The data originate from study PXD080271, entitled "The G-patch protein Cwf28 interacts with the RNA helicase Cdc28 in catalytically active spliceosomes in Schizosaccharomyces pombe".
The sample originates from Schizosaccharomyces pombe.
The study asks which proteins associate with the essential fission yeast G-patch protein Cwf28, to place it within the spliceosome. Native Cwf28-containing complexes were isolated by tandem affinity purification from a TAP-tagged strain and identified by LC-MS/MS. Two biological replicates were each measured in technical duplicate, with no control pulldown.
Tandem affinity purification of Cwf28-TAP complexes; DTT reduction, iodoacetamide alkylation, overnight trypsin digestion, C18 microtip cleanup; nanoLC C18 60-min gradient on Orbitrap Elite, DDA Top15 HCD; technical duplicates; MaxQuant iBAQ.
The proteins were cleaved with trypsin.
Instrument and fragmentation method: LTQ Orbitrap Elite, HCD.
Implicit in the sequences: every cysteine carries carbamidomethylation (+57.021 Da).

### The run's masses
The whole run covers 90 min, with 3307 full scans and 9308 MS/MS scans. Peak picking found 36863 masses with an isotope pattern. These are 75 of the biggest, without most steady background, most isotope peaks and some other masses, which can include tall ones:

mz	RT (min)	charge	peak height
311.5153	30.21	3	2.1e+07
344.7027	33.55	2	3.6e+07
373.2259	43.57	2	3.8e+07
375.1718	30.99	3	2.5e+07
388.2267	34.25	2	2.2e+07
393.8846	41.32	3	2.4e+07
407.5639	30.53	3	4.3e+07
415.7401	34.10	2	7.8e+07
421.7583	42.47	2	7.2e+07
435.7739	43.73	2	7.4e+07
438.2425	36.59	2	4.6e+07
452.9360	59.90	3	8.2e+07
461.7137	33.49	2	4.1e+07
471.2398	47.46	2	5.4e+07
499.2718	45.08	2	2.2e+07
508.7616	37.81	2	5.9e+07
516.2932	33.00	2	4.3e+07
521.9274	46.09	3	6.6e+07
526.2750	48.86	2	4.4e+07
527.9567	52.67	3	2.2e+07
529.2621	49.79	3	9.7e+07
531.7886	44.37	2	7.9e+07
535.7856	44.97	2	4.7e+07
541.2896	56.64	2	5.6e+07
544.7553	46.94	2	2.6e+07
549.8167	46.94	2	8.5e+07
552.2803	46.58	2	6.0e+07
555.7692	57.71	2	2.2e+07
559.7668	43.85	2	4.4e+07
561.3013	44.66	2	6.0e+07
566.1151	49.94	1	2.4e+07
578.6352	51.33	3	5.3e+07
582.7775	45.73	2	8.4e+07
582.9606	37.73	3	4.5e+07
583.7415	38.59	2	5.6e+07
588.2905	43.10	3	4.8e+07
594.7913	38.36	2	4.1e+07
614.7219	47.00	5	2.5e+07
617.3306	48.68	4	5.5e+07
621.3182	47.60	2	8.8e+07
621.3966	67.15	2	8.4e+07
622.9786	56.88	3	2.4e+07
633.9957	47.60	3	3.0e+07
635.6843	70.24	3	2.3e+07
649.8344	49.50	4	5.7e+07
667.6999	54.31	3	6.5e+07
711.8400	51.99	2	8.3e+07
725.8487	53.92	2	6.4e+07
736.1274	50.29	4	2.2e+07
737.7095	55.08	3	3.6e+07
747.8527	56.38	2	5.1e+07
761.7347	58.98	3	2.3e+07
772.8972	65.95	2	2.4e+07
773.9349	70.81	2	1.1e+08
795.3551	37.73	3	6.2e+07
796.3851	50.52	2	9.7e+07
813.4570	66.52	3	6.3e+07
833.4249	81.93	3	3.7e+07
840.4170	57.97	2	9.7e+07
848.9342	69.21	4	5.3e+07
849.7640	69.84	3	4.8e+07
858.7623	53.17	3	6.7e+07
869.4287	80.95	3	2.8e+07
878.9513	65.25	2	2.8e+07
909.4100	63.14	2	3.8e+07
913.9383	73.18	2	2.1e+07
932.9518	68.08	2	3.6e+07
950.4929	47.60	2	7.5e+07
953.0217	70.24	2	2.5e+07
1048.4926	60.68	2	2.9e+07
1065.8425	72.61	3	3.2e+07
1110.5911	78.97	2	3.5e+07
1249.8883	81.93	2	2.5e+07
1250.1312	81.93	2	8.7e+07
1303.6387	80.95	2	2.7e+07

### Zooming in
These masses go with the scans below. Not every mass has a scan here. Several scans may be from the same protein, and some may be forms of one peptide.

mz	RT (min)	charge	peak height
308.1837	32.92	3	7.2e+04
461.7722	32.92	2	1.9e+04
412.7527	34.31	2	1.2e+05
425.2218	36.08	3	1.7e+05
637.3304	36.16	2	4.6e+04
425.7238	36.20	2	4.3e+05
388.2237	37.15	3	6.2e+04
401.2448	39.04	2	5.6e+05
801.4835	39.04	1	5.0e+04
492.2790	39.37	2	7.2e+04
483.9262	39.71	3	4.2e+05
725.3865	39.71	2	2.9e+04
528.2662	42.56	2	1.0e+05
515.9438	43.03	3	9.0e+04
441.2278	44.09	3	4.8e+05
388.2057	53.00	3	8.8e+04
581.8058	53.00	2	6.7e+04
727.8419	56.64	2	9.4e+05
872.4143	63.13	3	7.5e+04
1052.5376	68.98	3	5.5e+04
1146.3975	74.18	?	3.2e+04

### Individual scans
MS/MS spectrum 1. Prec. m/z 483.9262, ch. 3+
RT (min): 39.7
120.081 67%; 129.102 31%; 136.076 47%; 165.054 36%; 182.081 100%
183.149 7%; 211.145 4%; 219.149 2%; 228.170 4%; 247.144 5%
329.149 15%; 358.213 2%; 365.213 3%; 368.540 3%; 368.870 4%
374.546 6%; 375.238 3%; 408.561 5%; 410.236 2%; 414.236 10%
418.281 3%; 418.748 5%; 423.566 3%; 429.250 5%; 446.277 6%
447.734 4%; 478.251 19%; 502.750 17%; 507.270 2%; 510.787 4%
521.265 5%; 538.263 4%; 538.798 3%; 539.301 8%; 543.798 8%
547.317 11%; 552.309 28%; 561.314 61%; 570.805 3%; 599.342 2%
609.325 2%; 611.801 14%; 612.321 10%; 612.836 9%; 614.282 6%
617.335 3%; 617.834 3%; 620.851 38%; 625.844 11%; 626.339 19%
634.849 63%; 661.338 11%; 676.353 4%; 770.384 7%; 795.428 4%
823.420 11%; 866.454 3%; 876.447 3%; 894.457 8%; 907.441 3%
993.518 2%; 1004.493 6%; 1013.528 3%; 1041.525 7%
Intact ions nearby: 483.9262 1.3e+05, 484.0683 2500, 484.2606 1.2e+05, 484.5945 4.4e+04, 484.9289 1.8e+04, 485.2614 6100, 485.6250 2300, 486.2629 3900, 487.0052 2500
Proposed sequence: KVFAPHRPSTFY [0.99]
Interpreted peaks:
| m/z | ion |
|---|---|
| 120.081 | imm. F |
| 136.076 | imm. Y |
| 182.081 | y(1) |
| 211.145 | b(2)-NH3 |
| 219.149 | VF-CO internal |
| 228.170 | b(2) |
| 247.144 | VF internal |
| 329.149 | y(2) |
| 358.213 | b(3)-NH3 |
| 375.238 | b(3) |
| 410.236 | b(7)-NH3²⁺ |
| 418.281 | a(4) |
| 418.748 | b(7)²⁺ |
| 429.250 | b(4)-NH3 |
| 446.277 | b(4) |
| 478.251 | precursor-NH3³⁺ |
| 502.750 | y(8)²⁺ |
| 510.787 | b(9)²⁺ |
| 552.309 | b(10)-H2O²⁺ |
| 561.314 | b(10)²⁺ |
| 611.801 | y(10)²⁺ |
| 614.282 | y(5) |
| 625.844 | b(11)-H2O²⁺ |
| 626.339 | b(11)-NH3²⁺ |
| 634.849 | b(11)²⁺ |
| 661.338 | y(11)²⁺ |
| 676.353 | PHRPST internal |
| 770.384 | y(6) |
| 907.441 | y(7) |
| 1004.493 | y(8) |

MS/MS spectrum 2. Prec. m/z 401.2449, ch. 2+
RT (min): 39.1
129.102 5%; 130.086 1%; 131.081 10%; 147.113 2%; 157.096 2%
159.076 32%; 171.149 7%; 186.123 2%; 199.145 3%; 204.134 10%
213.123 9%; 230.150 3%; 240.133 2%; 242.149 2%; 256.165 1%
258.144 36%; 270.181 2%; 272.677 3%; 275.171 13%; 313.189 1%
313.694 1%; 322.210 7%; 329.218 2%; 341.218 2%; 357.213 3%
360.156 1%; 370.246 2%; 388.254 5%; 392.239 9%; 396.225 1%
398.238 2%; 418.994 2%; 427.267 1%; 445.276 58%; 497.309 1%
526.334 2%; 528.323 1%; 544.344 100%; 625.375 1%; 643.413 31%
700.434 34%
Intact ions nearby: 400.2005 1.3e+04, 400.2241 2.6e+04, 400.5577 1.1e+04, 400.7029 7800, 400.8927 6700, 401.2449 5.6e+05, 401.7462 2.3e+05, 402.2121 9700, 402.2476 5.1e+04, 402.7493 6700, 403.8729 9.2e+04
Proposed sequence: TGVVGLAGK [0.99]
Interpreted peaks:
| m/z | ion |
|---|---|
| 129.102 | y(1)-H2O |
| 130.086 | y(1)-NH3 |
| 131.081 | a(2) |
| 147.113 | y(1) |
| 157.096 | GV internal |
| 159.076 | b(2) |
| 171.149 | VV-CO internal |
| 186.123 | y(2)-H2O |
| 199.145 | VV internal |
| 204.134 | y(2) |
| 230.150 | a(3) |
| 240.133 | b(3)-H2O |
| 242.149 | GLA internal |
| 256.165 | GVV internal |
| 258.144 | b(3) |
| 270.181 | VGL internal |
| 272.677 | y(6)²⁺ |
| 275.171 | y(3) |
| 313.189 | GVVG internal |
| 313.694 | y(7)-NH3²⁺ |
| 322.210 | y(7)²⁺ |
| 329.218 | a(4) |
| 341.218 | VGLA internal |
| 357.213 | b(4) |
| 370.246 | y(4)-H2O |
| 388.254 | y(4) |
| 392.239 | precursor-H2O²⁺ |
| 396.225 | b(5)-H2O |
| 445.276 | y(5) |
| 544.344 | y(6) |
| 643.413 | y(7) |
| 700.434 | y(8) |

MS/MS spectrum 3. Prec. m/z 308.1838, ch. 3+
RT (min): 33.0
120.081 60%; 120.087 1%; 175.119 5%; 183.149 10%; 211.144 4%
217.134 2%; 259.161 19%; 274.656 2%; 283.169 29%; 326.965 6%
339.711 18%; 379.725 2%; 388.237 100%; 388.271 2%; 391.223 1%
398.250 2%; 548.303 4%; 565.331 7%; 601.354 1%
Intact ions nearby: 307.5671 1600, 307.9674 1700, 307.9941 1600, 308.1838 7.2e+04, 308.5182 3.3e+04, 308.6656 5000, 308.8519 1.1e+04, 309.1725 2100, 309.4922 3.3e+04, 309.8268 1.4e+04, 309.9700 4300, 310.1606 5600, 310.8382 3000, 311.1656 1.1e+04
Proposed sequence: FPLPHRR [0.99]
Interpreted peaks:
| m/z | ion |
|---|---|
| 120.081 | imm. F |
| 175.119 | y(1) |
| 183.149 | PL-CO internal |
| 211.144 | PL internal |
| 217.134 | a(2) |
| 259.161 | y(6)³⁺ |
| 274.656 | y(4)-NH3²⁺ |
| 283.169 | y(4)²⁺ |
| 339.711 | y(5)²⁺ |
| 379.725 | y(6)-NH3²⁺ |
| 388.237 | y(6)²⁺ |
| 548.303 | y(4)-NH3 |
| 565.331 | y(4) |
| 601.354 | PLPHR internal |

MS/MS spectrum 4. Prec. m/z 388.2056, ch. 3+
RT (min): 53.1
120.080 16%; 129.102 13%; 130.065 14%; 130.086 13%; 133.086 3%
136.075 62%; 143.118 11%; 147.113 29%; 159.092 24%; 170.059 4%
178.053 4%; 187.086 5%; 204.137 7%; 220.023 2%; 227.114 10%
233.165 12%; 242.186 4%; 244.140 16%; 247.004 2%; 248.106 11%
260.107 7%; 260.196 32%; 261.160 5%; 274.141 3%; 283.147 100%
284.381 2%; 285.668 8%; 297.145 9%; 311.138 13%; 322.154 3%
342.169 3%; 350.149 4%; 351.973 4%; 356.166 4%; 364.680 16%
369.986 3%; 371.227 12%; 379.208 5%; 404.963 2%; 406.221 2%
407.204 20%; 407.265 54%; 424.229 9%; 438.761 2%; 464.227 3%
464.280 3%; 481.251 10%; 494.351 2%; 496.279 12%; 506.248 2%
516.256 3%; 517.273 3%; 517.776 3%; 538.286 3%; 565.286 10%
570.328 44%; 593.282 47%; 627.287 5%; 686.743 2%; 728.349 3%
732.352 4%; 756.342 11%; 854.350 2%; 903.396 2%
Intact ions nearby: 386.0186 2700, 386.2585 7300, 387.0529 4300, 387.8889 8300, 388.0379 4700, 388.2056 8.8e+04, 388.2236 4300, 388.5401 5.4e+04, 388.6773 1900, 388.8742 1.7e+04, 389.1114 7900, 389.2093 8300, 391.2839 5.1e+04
Proposed sequence: SRYWYFLK [0.99]
Interpreted peaks:
| m/z | ion |
|---|---|
| 120.080 | imm. F |
| 129.102 | y(1)-H2O |
| 130.086 | y(1)-NH3 |
| 136.075 | imm. Y |
| 147.113 | y(1) |
| 159.092 | imm. W |
| 204.137 | y(3)²⁺ |
| 227.114 | b(2)-NH3 |
| 233.165 | FL-CO internal |
| 242.186 | y(2)-H2O |
| 244.140 | b(2) |
| 260.196 | y(2) |
| 261.160 | FL internal |
| 285.668 | y(4)²⁺ |
| 297.145 | b(4)²⁺ |
| 311.138 | YF internal |
| 322.154 | YW-CO internal |
| 350.149 | YW internal |
| 379.208 | a(3) |
| 407.204 | b(3) |
| 407.265 | y(3) |
| 506.248 | RYW internal |
| 538.286 | y(7)²⁺ |
| 565.286 | a(4) |
| 570.328 | y(4) |
| 593.282 | b(4) |
| 728.349 | a(5) |
| 756.342 | b(5) |

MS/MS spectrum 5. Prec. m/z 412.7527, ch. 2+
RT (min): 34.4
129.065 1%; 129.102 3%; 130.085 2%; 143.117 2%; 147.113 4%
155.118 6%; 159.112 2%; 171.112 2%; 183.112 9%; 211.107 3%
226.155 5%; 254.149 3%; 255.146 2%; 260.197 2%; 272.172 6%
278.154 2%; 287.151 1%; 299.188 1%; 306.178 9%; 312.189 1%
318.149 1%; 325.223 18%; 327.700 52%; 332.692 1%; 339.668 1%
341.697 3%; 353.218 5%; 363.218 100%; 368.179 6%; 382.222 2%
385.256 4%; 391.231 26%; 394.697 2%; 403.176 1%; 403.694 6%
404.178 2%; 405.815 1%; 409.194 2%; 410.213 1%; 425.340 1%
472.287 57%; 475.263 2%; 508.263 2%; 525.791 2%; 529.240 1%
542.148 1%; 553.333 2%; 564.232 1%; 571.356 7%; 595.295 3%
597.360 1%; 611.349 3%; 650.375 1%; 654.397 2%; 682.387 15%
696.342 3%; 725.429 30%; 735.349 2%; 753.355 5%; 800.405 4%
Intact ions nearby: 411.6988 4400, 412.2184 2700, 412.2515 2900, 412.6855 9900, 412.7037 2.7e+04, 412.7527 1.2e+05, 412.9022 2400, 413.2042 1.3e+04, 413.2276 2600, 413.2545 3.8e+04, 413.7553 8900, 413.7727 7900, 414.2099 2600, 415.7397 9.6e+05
Proposed sequence: none found

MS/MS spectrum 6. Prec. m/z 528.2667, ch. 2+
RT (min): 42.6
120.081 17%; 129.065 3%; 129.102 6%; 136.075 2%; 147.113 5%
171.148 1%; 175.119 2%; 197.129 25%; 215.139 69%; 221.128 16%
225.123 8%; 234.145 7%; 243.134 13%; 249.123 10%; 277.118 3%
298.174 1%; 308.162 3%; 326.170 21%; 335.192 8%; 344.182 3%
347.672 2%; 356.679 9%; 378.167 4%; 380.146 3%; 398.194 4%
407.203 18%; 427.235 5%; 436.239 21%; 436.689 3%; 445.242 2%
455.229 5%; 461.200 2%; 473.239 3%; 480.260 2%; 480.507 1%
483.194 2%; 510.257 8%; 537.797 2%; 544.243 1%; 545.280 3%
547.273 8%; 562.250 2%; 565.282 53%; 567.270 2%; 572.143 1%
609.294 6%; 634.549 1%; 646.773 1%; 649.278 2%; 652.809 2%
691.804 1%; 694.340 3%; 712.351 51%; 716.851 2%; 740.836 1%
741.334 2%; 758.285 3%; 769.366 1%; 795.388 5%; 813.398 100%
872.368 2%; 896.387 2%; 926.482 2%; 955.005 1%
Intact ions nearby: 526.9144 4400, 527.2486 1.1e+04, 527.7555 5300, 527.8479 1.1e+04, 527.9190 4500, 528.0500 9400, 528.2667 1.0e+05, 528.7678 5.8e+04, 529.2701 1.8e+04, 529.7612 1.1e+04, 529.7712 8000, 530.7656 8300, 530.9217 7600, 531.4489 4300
Proposed sequence: EITFETTSK [0.99]
Interpreted peaks:
| m/z | ion |
|---|---|
| 120.081 | imm. F |
| 129.102 | y(1)-H2O |
| 147.113 | y(1) |
| 215.139 | a(2) |
| 221.128 | TF-CO internal |
| 225.123 | b(2)-H2O |
| 234.145 | y(2) |
| 243.134 | b(2) |
| 249.123 | TF internal |
| 277.118 | FE internal |
| 326.170 | b(3)-H2O |
| 335.192 | y(3) |
| 344.182 | b(3) |
| 347.672 | y(6)-H2O²⁺ |
| 356.679 | y(6)²⁺ |
| 378.167 | TFE internal |
| 398.194 | y(7)-H2O²⁺ |
| 407.203 | y(7)²⁺ |
| 436.239 | y(4) |
| 455.229 | y(8)-NH3²⁺ |
| 473.239 | b(4)-H2O |
| 547.273 | y(5)-H2O |
| 565.282 | y(5) |
| 694.340 | y(6)-H2O |
| 712.351 | y(6) |
| 795.388 | y(7)-H2O |
| 813.398 | y(7) |
| 926.482 | y(8) |

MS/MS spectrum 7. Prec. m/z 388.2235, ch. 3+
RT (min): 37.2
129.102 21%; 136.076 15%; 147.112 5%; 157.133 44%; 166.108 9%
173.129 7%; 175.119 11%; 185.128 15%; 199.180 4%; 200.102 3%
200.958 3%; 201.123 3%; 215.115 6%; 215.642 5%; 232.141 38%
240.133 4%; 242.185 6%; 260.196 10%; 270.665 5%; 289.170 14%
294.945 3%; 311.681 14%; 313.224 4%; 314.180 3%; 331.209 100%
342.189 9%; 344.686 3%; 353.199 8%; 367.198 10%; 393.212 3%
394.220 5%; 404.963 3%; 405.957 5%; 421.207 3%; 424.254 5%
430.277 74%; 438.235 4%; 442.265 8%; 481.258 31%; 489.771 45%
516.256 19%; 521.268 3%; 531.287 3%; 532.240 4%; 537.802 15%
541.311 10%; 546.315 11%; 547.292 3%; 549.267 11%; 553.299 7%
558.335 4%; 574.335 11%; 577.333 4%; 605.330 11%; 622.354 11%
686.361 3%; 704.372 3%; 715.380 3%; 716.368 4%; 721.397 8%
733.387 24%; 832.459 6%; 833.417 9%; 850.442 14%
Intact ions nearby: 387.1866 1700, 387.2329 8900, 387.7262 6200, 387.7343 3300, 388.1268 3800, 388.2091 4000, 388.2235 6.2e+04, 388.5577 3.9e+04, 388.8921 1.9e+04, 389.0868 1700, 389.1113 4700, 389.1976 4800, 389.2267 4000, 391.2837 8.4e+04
Proposed sequence: ALKEYQVVGR [0.99]
Interpreted peaks:
| m/z | ion |
|---|---|
| 136.076 | imm. Y |
| 157.133 | a(2) |
| 166.108 | y(3)²⁺ |
| 175.119 | y(1) |
| 185.128 | b(2) |
| 215.115 | y(2)-NH3 |
| 215.642 | y(4)²⁺ |
| 232.141 | y(2) |
| 242.185 | LK internal |
| 313.224 | b(3) |
| 314.180 | y(3)-NH3 |
| 331.209 | y(3) |
| 367.198 | b(6)²⁺ |
| 421.207 | KEY internal |
| 424.254 | b(4)-H2O |
| 430.277 | y(4) |
| 442.265 | b(4) |
| 481.258 | y(8)-NH3²⁺ |
| 489.771 | y(8)²⁺ |
| 537.802 | y(9)-NH3²⁺ |
| 541.311 | y(5)-NH3 |
| 546.315 | y(9)²⁺ |
| 549.267 | KEYQ internal |
| 558.335 | y(5) |
| 577.333 | a(5) |
| 605.330 | b(5) |
| 704.372 | y(6)-NH3 |
| 715.380 | b(6)-H2O |
| 716.368 | b(6)-NH3 |
| 721.397 | y(6) |
| 733.387 | b(6) |
| 832.459 | b(7) |
| 833.417 | y(7)-NH3 |
| 850.442 | y(7) |

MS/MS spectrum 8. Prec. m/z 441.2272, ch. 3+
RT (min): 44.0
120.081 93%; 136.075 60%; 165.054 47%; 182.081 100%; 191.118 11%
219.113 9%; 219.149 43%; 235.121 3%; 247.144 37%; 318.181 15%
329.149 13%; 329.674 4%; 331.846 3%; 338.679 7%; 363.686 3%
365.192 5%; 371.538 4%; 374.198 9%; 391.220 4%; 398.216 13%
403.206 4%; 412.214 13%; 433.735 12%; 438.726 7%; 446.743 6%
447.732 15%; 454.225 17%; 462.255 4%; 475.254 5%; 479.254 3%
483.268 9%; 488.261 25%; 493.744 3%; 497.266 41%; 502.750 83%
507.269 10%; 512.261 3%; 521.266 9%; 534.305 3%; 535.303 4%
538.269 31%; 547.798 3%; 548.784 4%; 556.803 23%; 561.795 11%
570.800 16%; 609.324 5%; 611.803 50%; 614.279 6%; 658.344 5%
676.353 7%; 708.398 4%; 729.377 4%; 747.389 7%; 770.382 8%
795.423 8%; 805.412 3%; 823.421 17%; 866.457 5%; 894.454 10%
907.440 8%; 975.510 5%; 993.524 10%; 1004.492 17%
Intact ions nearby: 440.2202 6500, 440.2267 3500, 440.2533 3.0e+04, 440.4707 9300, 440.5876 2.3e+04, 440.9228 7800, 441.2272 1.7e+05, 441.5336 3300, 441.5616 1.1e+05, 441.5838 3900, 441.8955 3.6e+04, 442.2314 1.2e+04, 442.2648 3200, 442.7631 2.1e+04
Compared with scan 1, this peptide measures about 128.10 Da lighter. Recurring here: scan 1's y(1), y(2), y(5), y(6), y(7), y(8), y(8)²⁺ and y(10)²⁺. Moved by the same mass, divided by the ion's charge: that scan's b(3) to 247.144 (b(2) here), b(4) to 318.181 (b(3) here), b(9)²⁺ to 446.743 (b(8)²⁺ here), b(10)²⁺ to 497.266 (b(9)²⁺ here), b(11)²⁺ to 570.800 (b(10)²⁺ here).
Proposed sequence: VFAPHRPSTFY [0.99]
Interpreted peaks:
| m/z | ion |
|---|---|
| 120.081 | imm. F |
| 136.075 | imm. Y |
| 182.081 | y(1) |
| 191.118 | FA-CO internal |
| 219.113 | FA internal |
| 219.149 | a(2) |
| 235.121 | PH internal |
| 247.144 | b(2) |
| 318.181 | b(3) |
| 329.149 | y(2) |
| 391.220 | PHR internal |
| 446.743 | b(8)²⁺ |
| 454.225 | y(7)²⁺ |
| 462.255 | APHR internal |
| 488.261 | b(9)-H2O²⁺ |
| 493.744 | y(8)-H2O²⁺ |
| 497.266 | b(9)²⁺ |
| 502.750 | y(8)²⁺ |
| 538.269 | y(9)²⁺ |
| 561.795 | b(10)-H2O²⁺ |
| 570.800 | b(10)²⁺ |
| 611.803 | y(10)²⁺ |
| 614.279 | y(5) |
| 676.353 | PHRPST internal |
| 708.398 | b(6) |
| 770.382 | y(6) |
| 907.440 | y(7) |
| 975.510 | b(9)-H2O |
| 993.524 | b(9) |
| 1004.492 | y(8) |

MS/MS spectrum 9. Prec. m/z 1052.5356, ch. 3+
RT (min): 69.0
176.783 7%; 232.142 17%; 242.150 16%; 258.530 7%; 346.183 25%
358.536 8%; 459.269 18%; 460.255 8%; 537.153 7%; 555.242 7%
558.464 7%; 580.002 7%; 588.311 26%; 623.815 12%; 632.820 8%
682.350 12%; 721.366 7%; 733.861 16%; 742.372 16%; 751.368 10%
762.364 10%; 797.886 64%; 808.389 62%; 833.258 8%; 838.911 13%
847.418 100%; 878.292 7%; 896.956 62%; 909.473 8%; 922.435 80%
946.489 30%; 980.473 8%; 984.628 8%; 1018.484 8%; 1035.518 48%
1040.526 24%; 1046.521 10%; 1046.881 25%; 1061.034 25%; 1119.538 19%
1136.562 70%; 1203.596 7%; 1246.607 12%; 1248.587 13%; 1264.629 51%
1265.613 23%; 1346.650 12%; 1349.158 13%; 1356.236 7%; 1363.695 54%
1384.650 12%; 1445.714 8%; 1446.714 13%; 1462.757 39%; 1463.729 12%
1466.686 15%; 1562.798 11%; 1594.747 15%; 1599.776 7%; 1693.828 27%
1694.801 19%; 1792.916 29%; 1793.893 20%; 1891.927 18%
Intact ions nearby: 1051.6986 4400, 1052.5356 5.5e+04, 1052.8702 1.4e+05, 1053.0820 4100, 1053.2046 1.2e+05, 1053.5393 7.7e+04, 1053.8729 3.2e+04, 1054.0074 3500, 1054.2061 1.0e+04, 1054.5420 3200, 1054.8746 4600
Proposed sequence: GLAFANFYRPEEAQVVVQTLNGYEINGR [0.99]
Interpreted peaks:
| m/z | ion |
|---|---|
| 232.142 | y(2) |
| 242.150 | b(3) |
| 346.183 | y(3) |
| 459.269 | y(4) |
| 460.255 | b(5) |
| 555.242 | PEEAQ internal |
| 588.311 | y(5) |
| 623.815 | y(11)-H2O²⁺ |
| 632.820 | y(11)²⁺ |
| 682.350 | y(12)²⁺ |
| 721.366 | b(7) |
| 733.861 | b(13)²⁺ |
| 751.368 | y(6) |
| 797.886 | b(14)²⁺ |
| 808.389 | y(7) |
| 838.911 | b(15)-NH3²⁺ |
| 847.418 | b(15)²⁺ |
| 896.956 | b(16)²⁺ |
| 922.435 | y(8) |
| 946.489 | b(17)²⁺ |
| 1018.484 | y(9)-NH3 |
| 1035.518 | y(9) |
| 1040.526 | b(9) |
| 1046.521 | precursor-H2O³⁺ |
| 1061.034 | b(19)²⁺ |
| 1119.538 | y(10)-NH3 |
| 1136.562 | y(10) |
| 1246.607 | y(11)-H2O |
| 1264.629 | y(11) |
| 1346.650 | y(12)-NH3 |
| 1349.158 | b(24)²⁺ |
| 1363.695 | y(12) |
| 1445.714 | y(13)-NH3 |
| 1446.714 | y(13)-NH3 M+1 |
| 1462.757 | y(13) |
| 1466.686 | b(13) |
| 1594.747 | b(14) |
| 1693.828 | b(15) |
| 1792.916 | b(16) |

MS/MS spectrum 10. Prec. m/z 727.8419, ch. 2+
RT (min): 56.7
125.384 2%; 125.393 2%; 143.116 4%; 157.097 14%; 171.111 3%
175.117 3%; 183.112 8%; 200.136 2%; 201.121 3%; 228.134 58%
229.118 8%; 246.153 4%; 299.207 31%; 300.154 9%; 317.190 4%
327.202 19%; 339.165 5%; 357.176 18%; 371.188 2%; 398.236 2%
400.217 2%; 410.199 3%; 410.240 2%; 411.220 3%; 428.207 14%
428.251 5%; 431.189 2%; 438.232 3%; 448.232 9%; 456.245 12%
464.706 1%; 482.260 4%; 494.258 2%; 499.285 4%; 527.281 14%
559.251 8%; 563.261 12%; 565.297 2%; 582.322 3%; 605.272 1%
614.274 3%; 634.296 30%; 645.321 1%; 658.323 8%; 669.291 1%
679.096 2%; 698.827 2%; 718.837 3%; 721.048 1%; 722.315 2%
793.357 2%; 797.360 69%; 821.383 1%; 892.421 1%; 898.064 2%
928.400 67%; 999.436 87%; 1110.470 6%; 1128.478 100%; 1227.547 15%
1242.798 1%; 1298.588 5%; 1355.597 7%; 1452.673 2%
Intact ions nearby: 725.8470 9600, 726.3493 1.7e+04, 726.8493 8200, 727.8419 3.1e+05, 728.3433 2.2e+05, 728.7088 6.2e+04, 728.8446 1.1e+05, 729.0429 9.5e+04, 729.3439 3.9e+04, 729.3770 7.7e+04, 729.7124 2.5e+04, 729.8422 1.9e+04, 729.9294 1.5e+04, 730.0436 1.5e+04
Proposed sequence: VGAVEAMYADMAAR [0.99]
Interpreted peaks:
| m/z | ion |
|---|---|
| 157.097 | b(2) |
| 171.111 | AV internal |
| 175.117 | y(1) |
| 200.136 | a(3) |
| 201.121 | VE-CO internal |
| 228.134 | b(3) |
| 229.118 | VE internal |
| 246.153 | y(2) |
| 299.207 | a(4) |
| 300.154 | AVE internal |
| 317.190 | y(3) |
| 327.202 | b(4) |
| 357.176 | GAVE internal |
| 428.251 | a(5) |
| 438.232 | b(5)-H2O |
| 448.232 | y(4) |
| 456.245 | b(5) |
| 464.706 | y(8)²⁺ |
| 499.285 | a(6) |
| 527.281 | b(6) |
| 563.261 | y(5) |
| 605.272 | y(11)-H2O²⁺ |
| 614.274 | y(11)²⁺ |
| 634.296 | y(6) |
| 658.323 | b(7) |
| 718.837 | precursor-H2O²⁺ |
| 797.360 | y(7) |
| 821.383 | b(8) |
| 892.421 | b(9) |
| 928.400 | y(8) |
| 999.436 | y(9) |
| 1110.470 | y(10)-H2O |
| 1128.478 | y(10) |
| 1227.547 | y(11) |
| 1298.588 | y(12) |
| 1355.597 | y(13) |

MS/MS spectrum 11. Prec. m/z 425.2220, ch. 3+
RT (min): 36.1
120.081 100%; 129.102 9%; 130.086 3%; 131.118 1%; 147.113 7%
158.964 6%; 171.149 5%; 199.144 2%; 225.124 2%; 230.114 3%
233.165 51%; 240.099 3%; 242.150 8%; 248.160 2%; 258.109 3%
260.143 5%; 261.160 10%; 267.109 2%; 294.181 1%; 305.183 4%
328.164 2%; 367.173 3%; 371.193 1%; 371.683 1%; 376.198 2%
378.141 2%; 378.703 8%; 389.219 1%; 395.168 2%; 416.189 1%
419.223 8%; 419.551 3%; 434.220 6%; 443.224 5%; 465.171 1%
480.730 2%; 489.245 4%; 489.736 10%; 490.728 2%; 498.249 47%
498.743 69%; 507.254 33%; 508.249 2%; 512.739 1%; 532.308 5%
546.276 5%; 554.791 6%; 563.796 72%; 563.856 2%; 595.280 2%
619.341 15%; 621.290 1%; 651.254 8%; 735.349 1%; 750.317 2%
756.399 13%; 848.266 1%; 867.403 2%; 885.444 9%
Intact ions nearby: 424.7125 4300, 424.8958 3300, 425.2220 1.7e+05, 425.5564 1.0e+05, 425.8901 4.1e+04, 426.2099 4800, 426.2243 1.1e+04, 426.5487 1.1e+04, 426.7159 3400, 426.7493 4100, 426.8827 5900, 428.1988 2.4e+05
Proposed sequence: FLQEHSLNGTK [0.99]
Interpreted peaks:
| m/z | ion |
|---|---|
| 120.081 | imm. F |
| 129.102 | y(1)-H2O |
| 130.086 | y(1)-NH3 |
| 147.113 | y(1) |
| 230.114 | QE-CO internal |
| 233.165 | a(2) |
| 240.099 | QE-H2O internal |
| 242.150 | LQ internal |
| 248.160 | y(2) |
| 258.109 | QE internal |
| 261.160 | b(2) |
| 267.109 | EH internal |
| 305.183 | y(3) |
| 328.164 | b(5)²⁺ |
| 371.193 | LQE internal |
| 371.683 | b(6)²⁺ |
| 376.198 | y(10)³⁺ |
| 378.703 | y(7)²⁺ |
| 389.219 | b(3) |
| 395.168 | QEH internal |
| 419.223 | y(4) |
| 419.551 | precursor-NH3³⁺ |
| 434.220 | y(8)-H2O²⁺ |
| 443.224 | y(8)²⁺ |
| 498.249 | y(9)-H2O²⁺ |
| 498.743 | y(9)-NH3²⁺ |
| 507.254 | y(9)²⁺ |
| 508.249 | LQEH internal |
| 532.308 | y(5) |
| 554.791 | y(10)-H2O²⁺ |
| 563.796 | y(10)²⁺ |
| 619.341 | y(6) |
| 756.399 | y(7) |
| 885.444 | y(8) |

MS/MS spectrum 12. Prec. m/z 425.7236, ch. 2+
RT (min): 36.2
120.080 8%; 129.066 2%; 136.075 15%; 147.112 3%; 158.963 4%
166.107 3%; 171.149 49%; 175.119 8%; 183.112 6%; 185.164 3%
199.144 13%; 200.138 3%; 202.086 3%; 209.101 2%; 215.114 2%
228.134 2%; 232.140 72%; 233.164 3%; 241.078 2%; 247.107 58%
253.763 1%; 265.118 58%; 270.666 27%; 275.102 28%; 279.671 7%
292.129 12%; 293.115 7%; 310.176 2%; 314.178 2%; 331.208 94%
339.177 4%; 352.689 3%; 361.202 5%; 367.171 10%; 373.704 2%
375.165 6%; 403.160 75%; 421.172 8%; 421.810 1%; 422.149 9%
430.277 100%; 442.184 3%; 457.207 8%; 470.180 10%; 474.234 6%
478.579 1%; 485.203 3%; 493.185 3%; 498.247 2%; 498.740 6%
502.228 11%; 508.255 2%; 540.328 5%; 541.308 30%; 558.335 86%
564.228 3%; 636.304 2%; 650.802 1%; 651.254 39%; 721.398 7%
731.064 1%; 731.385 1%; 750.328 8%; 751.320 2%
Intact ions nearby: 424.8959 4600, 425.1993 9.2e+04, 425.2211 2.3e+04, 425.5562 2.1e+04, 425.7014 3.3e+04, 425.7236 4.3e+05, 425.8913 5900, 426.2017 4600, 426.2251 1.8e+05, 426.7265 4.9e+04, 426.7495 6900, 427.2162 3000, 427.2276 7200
Relative to scan 7, the neutral mass is about 312.22 Da lighter. The peaks in common include that scan's y(1), y(2), y(3), y(4), y(5) and y(6). Moved by the same mass: scan 7's b(5) to 293.115 (b(2) here), b(6) to 421.172 (b(3) here).
Proposed sequence: EYQVVGR [0.99]
Interpreted peaks:
| m/z | ion |
|---|---|
| 136.075 | imm. Y |
| 171.149 | VV-CO internal |
| 175.119 | y(1) |
| 199.144 | VV internal |
| 200.138 | QV-CO internal |
| 215.114 | y(2)-NH3 |
| 228.134 | QV internal |
| 232.140 | y(2) |
| 265.118 | a(2) |
| 275.102 | b(2)-H2O |
| 279.671 | y(5)²⁺ |
| 292.129 | YQ internal |
| 293.115 | b(2) |
| 314.178 | y(3)-NH3 |
| 331.208 | y(3) |
| 352.689 | y(6)-NH3²⁺ |
| 361.202 | y(6)²⁺ |
| 403.160 | b(3)-H2O |
| 421.172 | b(3) |
| 430.277 | y(4) |
| 502.228 | b(4)-H2O |
| 541.308 | y(5)-NH3 |
| 558.335 | y(5) |
| 721.398 | y(6) |

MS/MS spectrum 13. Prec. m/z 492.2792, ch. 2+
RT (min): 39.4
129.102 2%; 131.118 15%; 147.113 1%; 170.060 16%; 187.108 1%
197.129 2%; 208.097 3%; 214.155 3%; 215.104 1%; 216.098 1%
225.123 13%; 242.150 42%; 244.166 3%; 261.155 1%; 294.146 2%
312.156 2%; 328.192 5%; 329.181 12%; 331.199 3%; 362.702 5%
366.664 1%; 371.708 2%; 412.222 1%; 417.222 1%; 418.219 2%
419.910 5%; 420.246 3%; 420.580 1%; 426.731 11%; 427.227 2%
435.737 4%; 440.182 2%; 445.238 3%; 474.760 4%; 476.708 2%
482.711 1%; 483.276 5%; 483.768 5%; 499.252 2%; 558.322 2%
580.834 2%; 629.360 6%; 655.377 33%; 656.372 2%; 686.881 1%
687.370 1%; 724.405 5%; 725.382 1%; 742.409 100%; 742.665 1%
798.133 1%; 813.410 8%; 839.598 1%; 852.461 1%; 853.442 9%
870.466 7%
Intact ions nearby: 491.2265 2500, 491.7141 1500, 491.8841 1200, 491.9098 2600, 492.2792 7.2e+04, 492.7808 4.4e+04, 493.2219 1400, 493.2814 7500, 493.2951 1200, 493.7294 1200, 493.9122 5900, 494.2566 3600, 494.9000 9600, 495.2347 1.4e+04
Proposed sequence: LQSPLNSPK [0.99]
Interpreted peaks:
| m/z | ion |
|---|---|
| 129.102 | y(1)-H2O |
| 147.113 | y(1) |
| 214.155 | a(2) |
| 216.098 | QS internal |
| 225.123 | b(2)-NH3 |
| 242.150 | b(2) |
| 244.166 | y(2) |
| 312.156 | b(3)-NH3 |
| 328.192 | y(6)²⁺ |
| 329.181 | b(3) |
| 331.199 | y(3) |
| 362.702 | y(7)-H2O²⁺ |
| 371.708 | y(7)²⁺ |
| 412.222 | SPLN internal |
| 426.731 | y(8)-H2O²⁺ |
| 427.227 | y(4)-H2O |
| 435.737 | y(8)²⁺ |
| 445.238 | y(4) |
| 483.276 | precursor-H2O²⁺ |
| 483.768 | precursor-NH3²⁺ |
| 558.322 | y(5) |
| 655.377 | y(6) |
| 724.405 | y(7)-H2O |
| 725.382 | y(7)-NH3 |
| 742.409 | y(7) |
| 852.461 | y(8)-H2O |
| 853.442 | y(8)-NH3 |
| 870.466 | y(8) |

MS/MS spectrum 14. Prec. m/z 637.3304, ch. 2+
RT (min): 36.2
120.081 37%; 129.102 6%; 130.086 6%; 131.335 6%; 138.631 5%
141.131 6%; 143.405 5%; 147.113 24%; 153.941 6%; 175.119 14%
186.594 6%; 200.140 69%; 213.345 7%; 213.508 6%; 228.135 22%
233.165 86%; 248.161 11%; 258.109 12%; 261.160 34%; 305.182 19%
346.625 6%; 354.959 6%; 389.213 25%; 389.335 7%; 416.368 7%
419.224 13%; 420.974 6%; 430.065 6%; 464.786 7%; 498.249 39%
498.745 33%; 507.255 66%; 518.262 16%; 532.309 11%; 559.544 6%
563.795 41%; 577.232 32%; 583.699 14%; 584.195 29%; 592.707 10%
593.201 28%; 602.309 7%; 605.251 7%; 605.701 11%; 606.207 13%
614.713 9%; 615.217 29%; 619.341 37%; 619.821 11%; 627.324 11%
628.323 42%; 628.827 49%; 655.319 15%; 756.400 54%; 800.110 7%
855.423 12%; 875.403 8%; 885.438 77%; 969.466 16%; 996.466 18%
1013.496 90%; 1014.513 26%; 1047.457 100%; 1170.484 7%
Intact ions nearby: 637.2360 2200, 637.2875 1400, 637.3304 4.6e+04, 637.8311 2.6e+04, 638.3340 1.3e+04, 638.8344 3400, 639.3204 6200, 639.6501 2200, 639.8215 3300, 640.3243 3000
Same neutral mass as scan 11, at another charge and at about the same time. The peaks in common include that scan's y(3), y(4), y(5), y(6), y(7), y(8), y(9)²⁺ and y(10)²⁺.
Proposed sequence: FLQEHSLNGTK [0.99]
Interpreted peaks:
| m/z | ion |
|---|---|
| 120.081 | imm. F |
| 129.102 | y(1)-H2O |
| 130.086 | y(1)-NH3 |
| 147.113 | y(1) |
| 200.140 | LN-CO internal |
| 228.135 | LN internal |
| 233.165 | a(2) |
| 248.161 | y(2) |
| 258.109 | QE internal |
| 261.160 | b(2) |
| 305.182 | y(3) |
| 389.213 | b(3) |
| 419.224 | y(4) |
| 498.249 | y(9)-H2O²⁺ |
| 498.745 | y(9)-NH3²⁺ |
| 507.255 | y(9)²⁺ |
| 518.262 | b(4) |
| 532.309 | y(5) |
| 563.795 | y(10)²⁺ |
| 602.309 | y(6)-NH3 |
| 619.341 | y(6) |
| 627.324 | a(5) |
| 628.323 | precursor-H2O²⁺ |
| 628.827 | precursor-H2O²⁺ M+1 |
| 655.319 | b(5) |
| 756.400 | y(7) |
| 885.438 | y(8) |
| 969.466 | b(8) |
| 996.466 | y(9)-NH3 |
| 1013.496 | y(9) |

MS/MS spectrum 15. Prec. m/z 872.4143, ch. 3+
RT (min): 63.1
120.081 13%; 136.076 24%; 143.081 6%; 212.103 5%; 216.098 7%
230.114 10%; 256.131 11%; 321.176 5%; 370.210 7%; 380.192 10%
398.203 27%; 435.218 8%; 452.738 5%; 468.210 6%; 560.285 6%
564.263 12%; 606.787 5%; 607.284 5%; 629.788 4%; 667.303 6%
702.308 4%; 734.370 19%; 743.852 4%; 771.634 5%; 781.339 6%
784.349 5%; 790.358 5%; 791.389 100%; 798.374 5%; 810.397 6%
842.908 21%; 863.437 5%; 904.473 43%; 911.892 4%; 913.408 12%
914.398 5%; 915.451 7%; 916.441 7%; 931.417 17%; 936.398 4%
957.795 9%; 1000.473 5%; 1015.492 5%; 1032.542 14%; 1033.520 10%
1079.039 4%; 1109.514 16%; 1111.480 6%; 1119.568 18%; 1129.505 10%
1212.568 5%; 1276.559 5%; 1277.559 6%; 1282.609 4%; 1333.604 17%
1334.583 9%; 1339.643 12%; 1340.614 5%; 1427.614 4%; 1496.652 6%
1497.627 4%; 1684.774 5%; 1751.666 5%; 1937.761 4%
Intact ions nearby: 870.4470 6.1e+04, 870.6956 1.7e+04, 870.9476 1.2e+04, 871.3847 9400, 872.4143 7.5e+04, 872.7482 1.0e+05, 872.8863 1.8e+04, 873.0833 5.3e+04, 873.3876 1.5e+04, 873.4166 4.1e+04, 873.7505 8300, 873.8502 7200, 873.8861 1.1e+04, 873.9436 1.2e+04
Proposed sequence: AASPAPSDSFPTFGYSQLGGLENSSK [0.99]
Interpreted peaks:
| m/z | ion |
|---|---|
| 120.081 | imm. F |
| 136.076 | imm. Y |
| 143.081 | b(2) |
| 212.103 | b(3)-H2O |
| 216.098 | SQ internal |
| 230.114 | b(3) |
| 256.131 | ASP internal |
| 321.176 | y(3) |
| 370.210 | a(5) |
| 380.192 | b(5)-H2O |
| 398.203 | b(5) |
| 435.218 | y(4) |
| 452.738 | y(9)²⁺ |
| 468.210 | PAPSD internal |
| 560.285 | y(11)²⁺ |
| 564.263 | y(5) |
| 734.370 | y(7) |
| 743.852 | y(14)²⁺ |
| 784.349 | b(9) |
| 791.389 | y(8) |
| 842.908 | y(16)²⁺ |
| 904.473 | y(9) |
| 913.408 | b(10)-H2O |
| 916.441 | y(17)²⁺ |
| 931.417 | b(10) |
| 1015.492 | y(10)-NH3 |
| 1032.542 | y(10) |
| 1109.514 | y(21)²⁺ |
| 1119.568 | y(11) |
| 1129.505 | b(12) |
| 1276.559 | b(13) |
| 1277.559 | b(13) M+1 |
| 1282.609 | y(12) |
| 1333.604 | b(14) |
| 1339.643 | y(13) |
| 1496.652 | b(15) |

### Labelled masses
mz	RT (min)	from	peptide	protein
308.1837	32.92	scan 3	FPLPHRR	rpl2001
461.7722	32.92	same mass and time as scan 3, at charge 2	FPLPHRR	rpl2001
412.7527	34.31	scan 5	unknown	-
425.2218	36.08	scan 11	FLQEHSLNGTK	cip1
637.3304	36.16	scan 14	FLQEHSLNGTK	cip1
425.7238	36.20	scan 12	EYQVVGR	rpl2001
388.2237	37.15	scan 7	ALKEYQVVGR	rpl2001
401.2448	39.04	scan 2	TGVVGLAGK	rpl2001
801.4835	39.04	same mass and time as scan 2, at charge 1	TGVVGLAGK	rpl2001
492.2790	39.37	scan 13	LQSPLNSPK	cip1
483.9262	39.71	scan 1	KVFAPHRPSTFY	rpl2001
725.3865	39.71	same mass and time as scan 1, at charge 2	KVFAPHRPSTFY	rpl2001
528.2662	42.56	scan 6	EITFETTSK	cip1
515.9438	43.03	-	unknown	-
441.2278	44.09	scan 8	VFAPHRPSTFY	rpl2001
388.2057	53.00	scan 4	SRYWYFLK	rpl2001
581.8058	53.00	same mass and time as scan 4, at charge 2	SRYWYFLK	rpl2001
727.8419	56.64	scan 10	VGAVEAMYADMAAR	rpl2001
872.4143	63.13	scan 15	AASPAPSDSFPTFGYSQLGGLENSSK	cip1
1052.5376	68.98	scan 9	GLAFANFYRPEEAQVVVQTLNGYEINGR	cip1
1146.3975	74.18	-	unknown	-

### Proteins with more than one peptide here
- Scans 1, 2, 3, 4, 7, 8, 10 and 12: 8 peptides of Large ribosomal subunit protein eL20A (rpl2001, P0CT68). These scans cover residues 2-11, 38-45, 99-112 and 149-176 of its 176 residues.
- Scans 6, 9, 11, 13, 14 and 15: 5 peptides of RNA-binding post-transcriptional regulator cip1 (cip1, O42923). These scans cover residues 35-43, 80-105, 244-271, 344-352 and 416-426 of its 490 residues.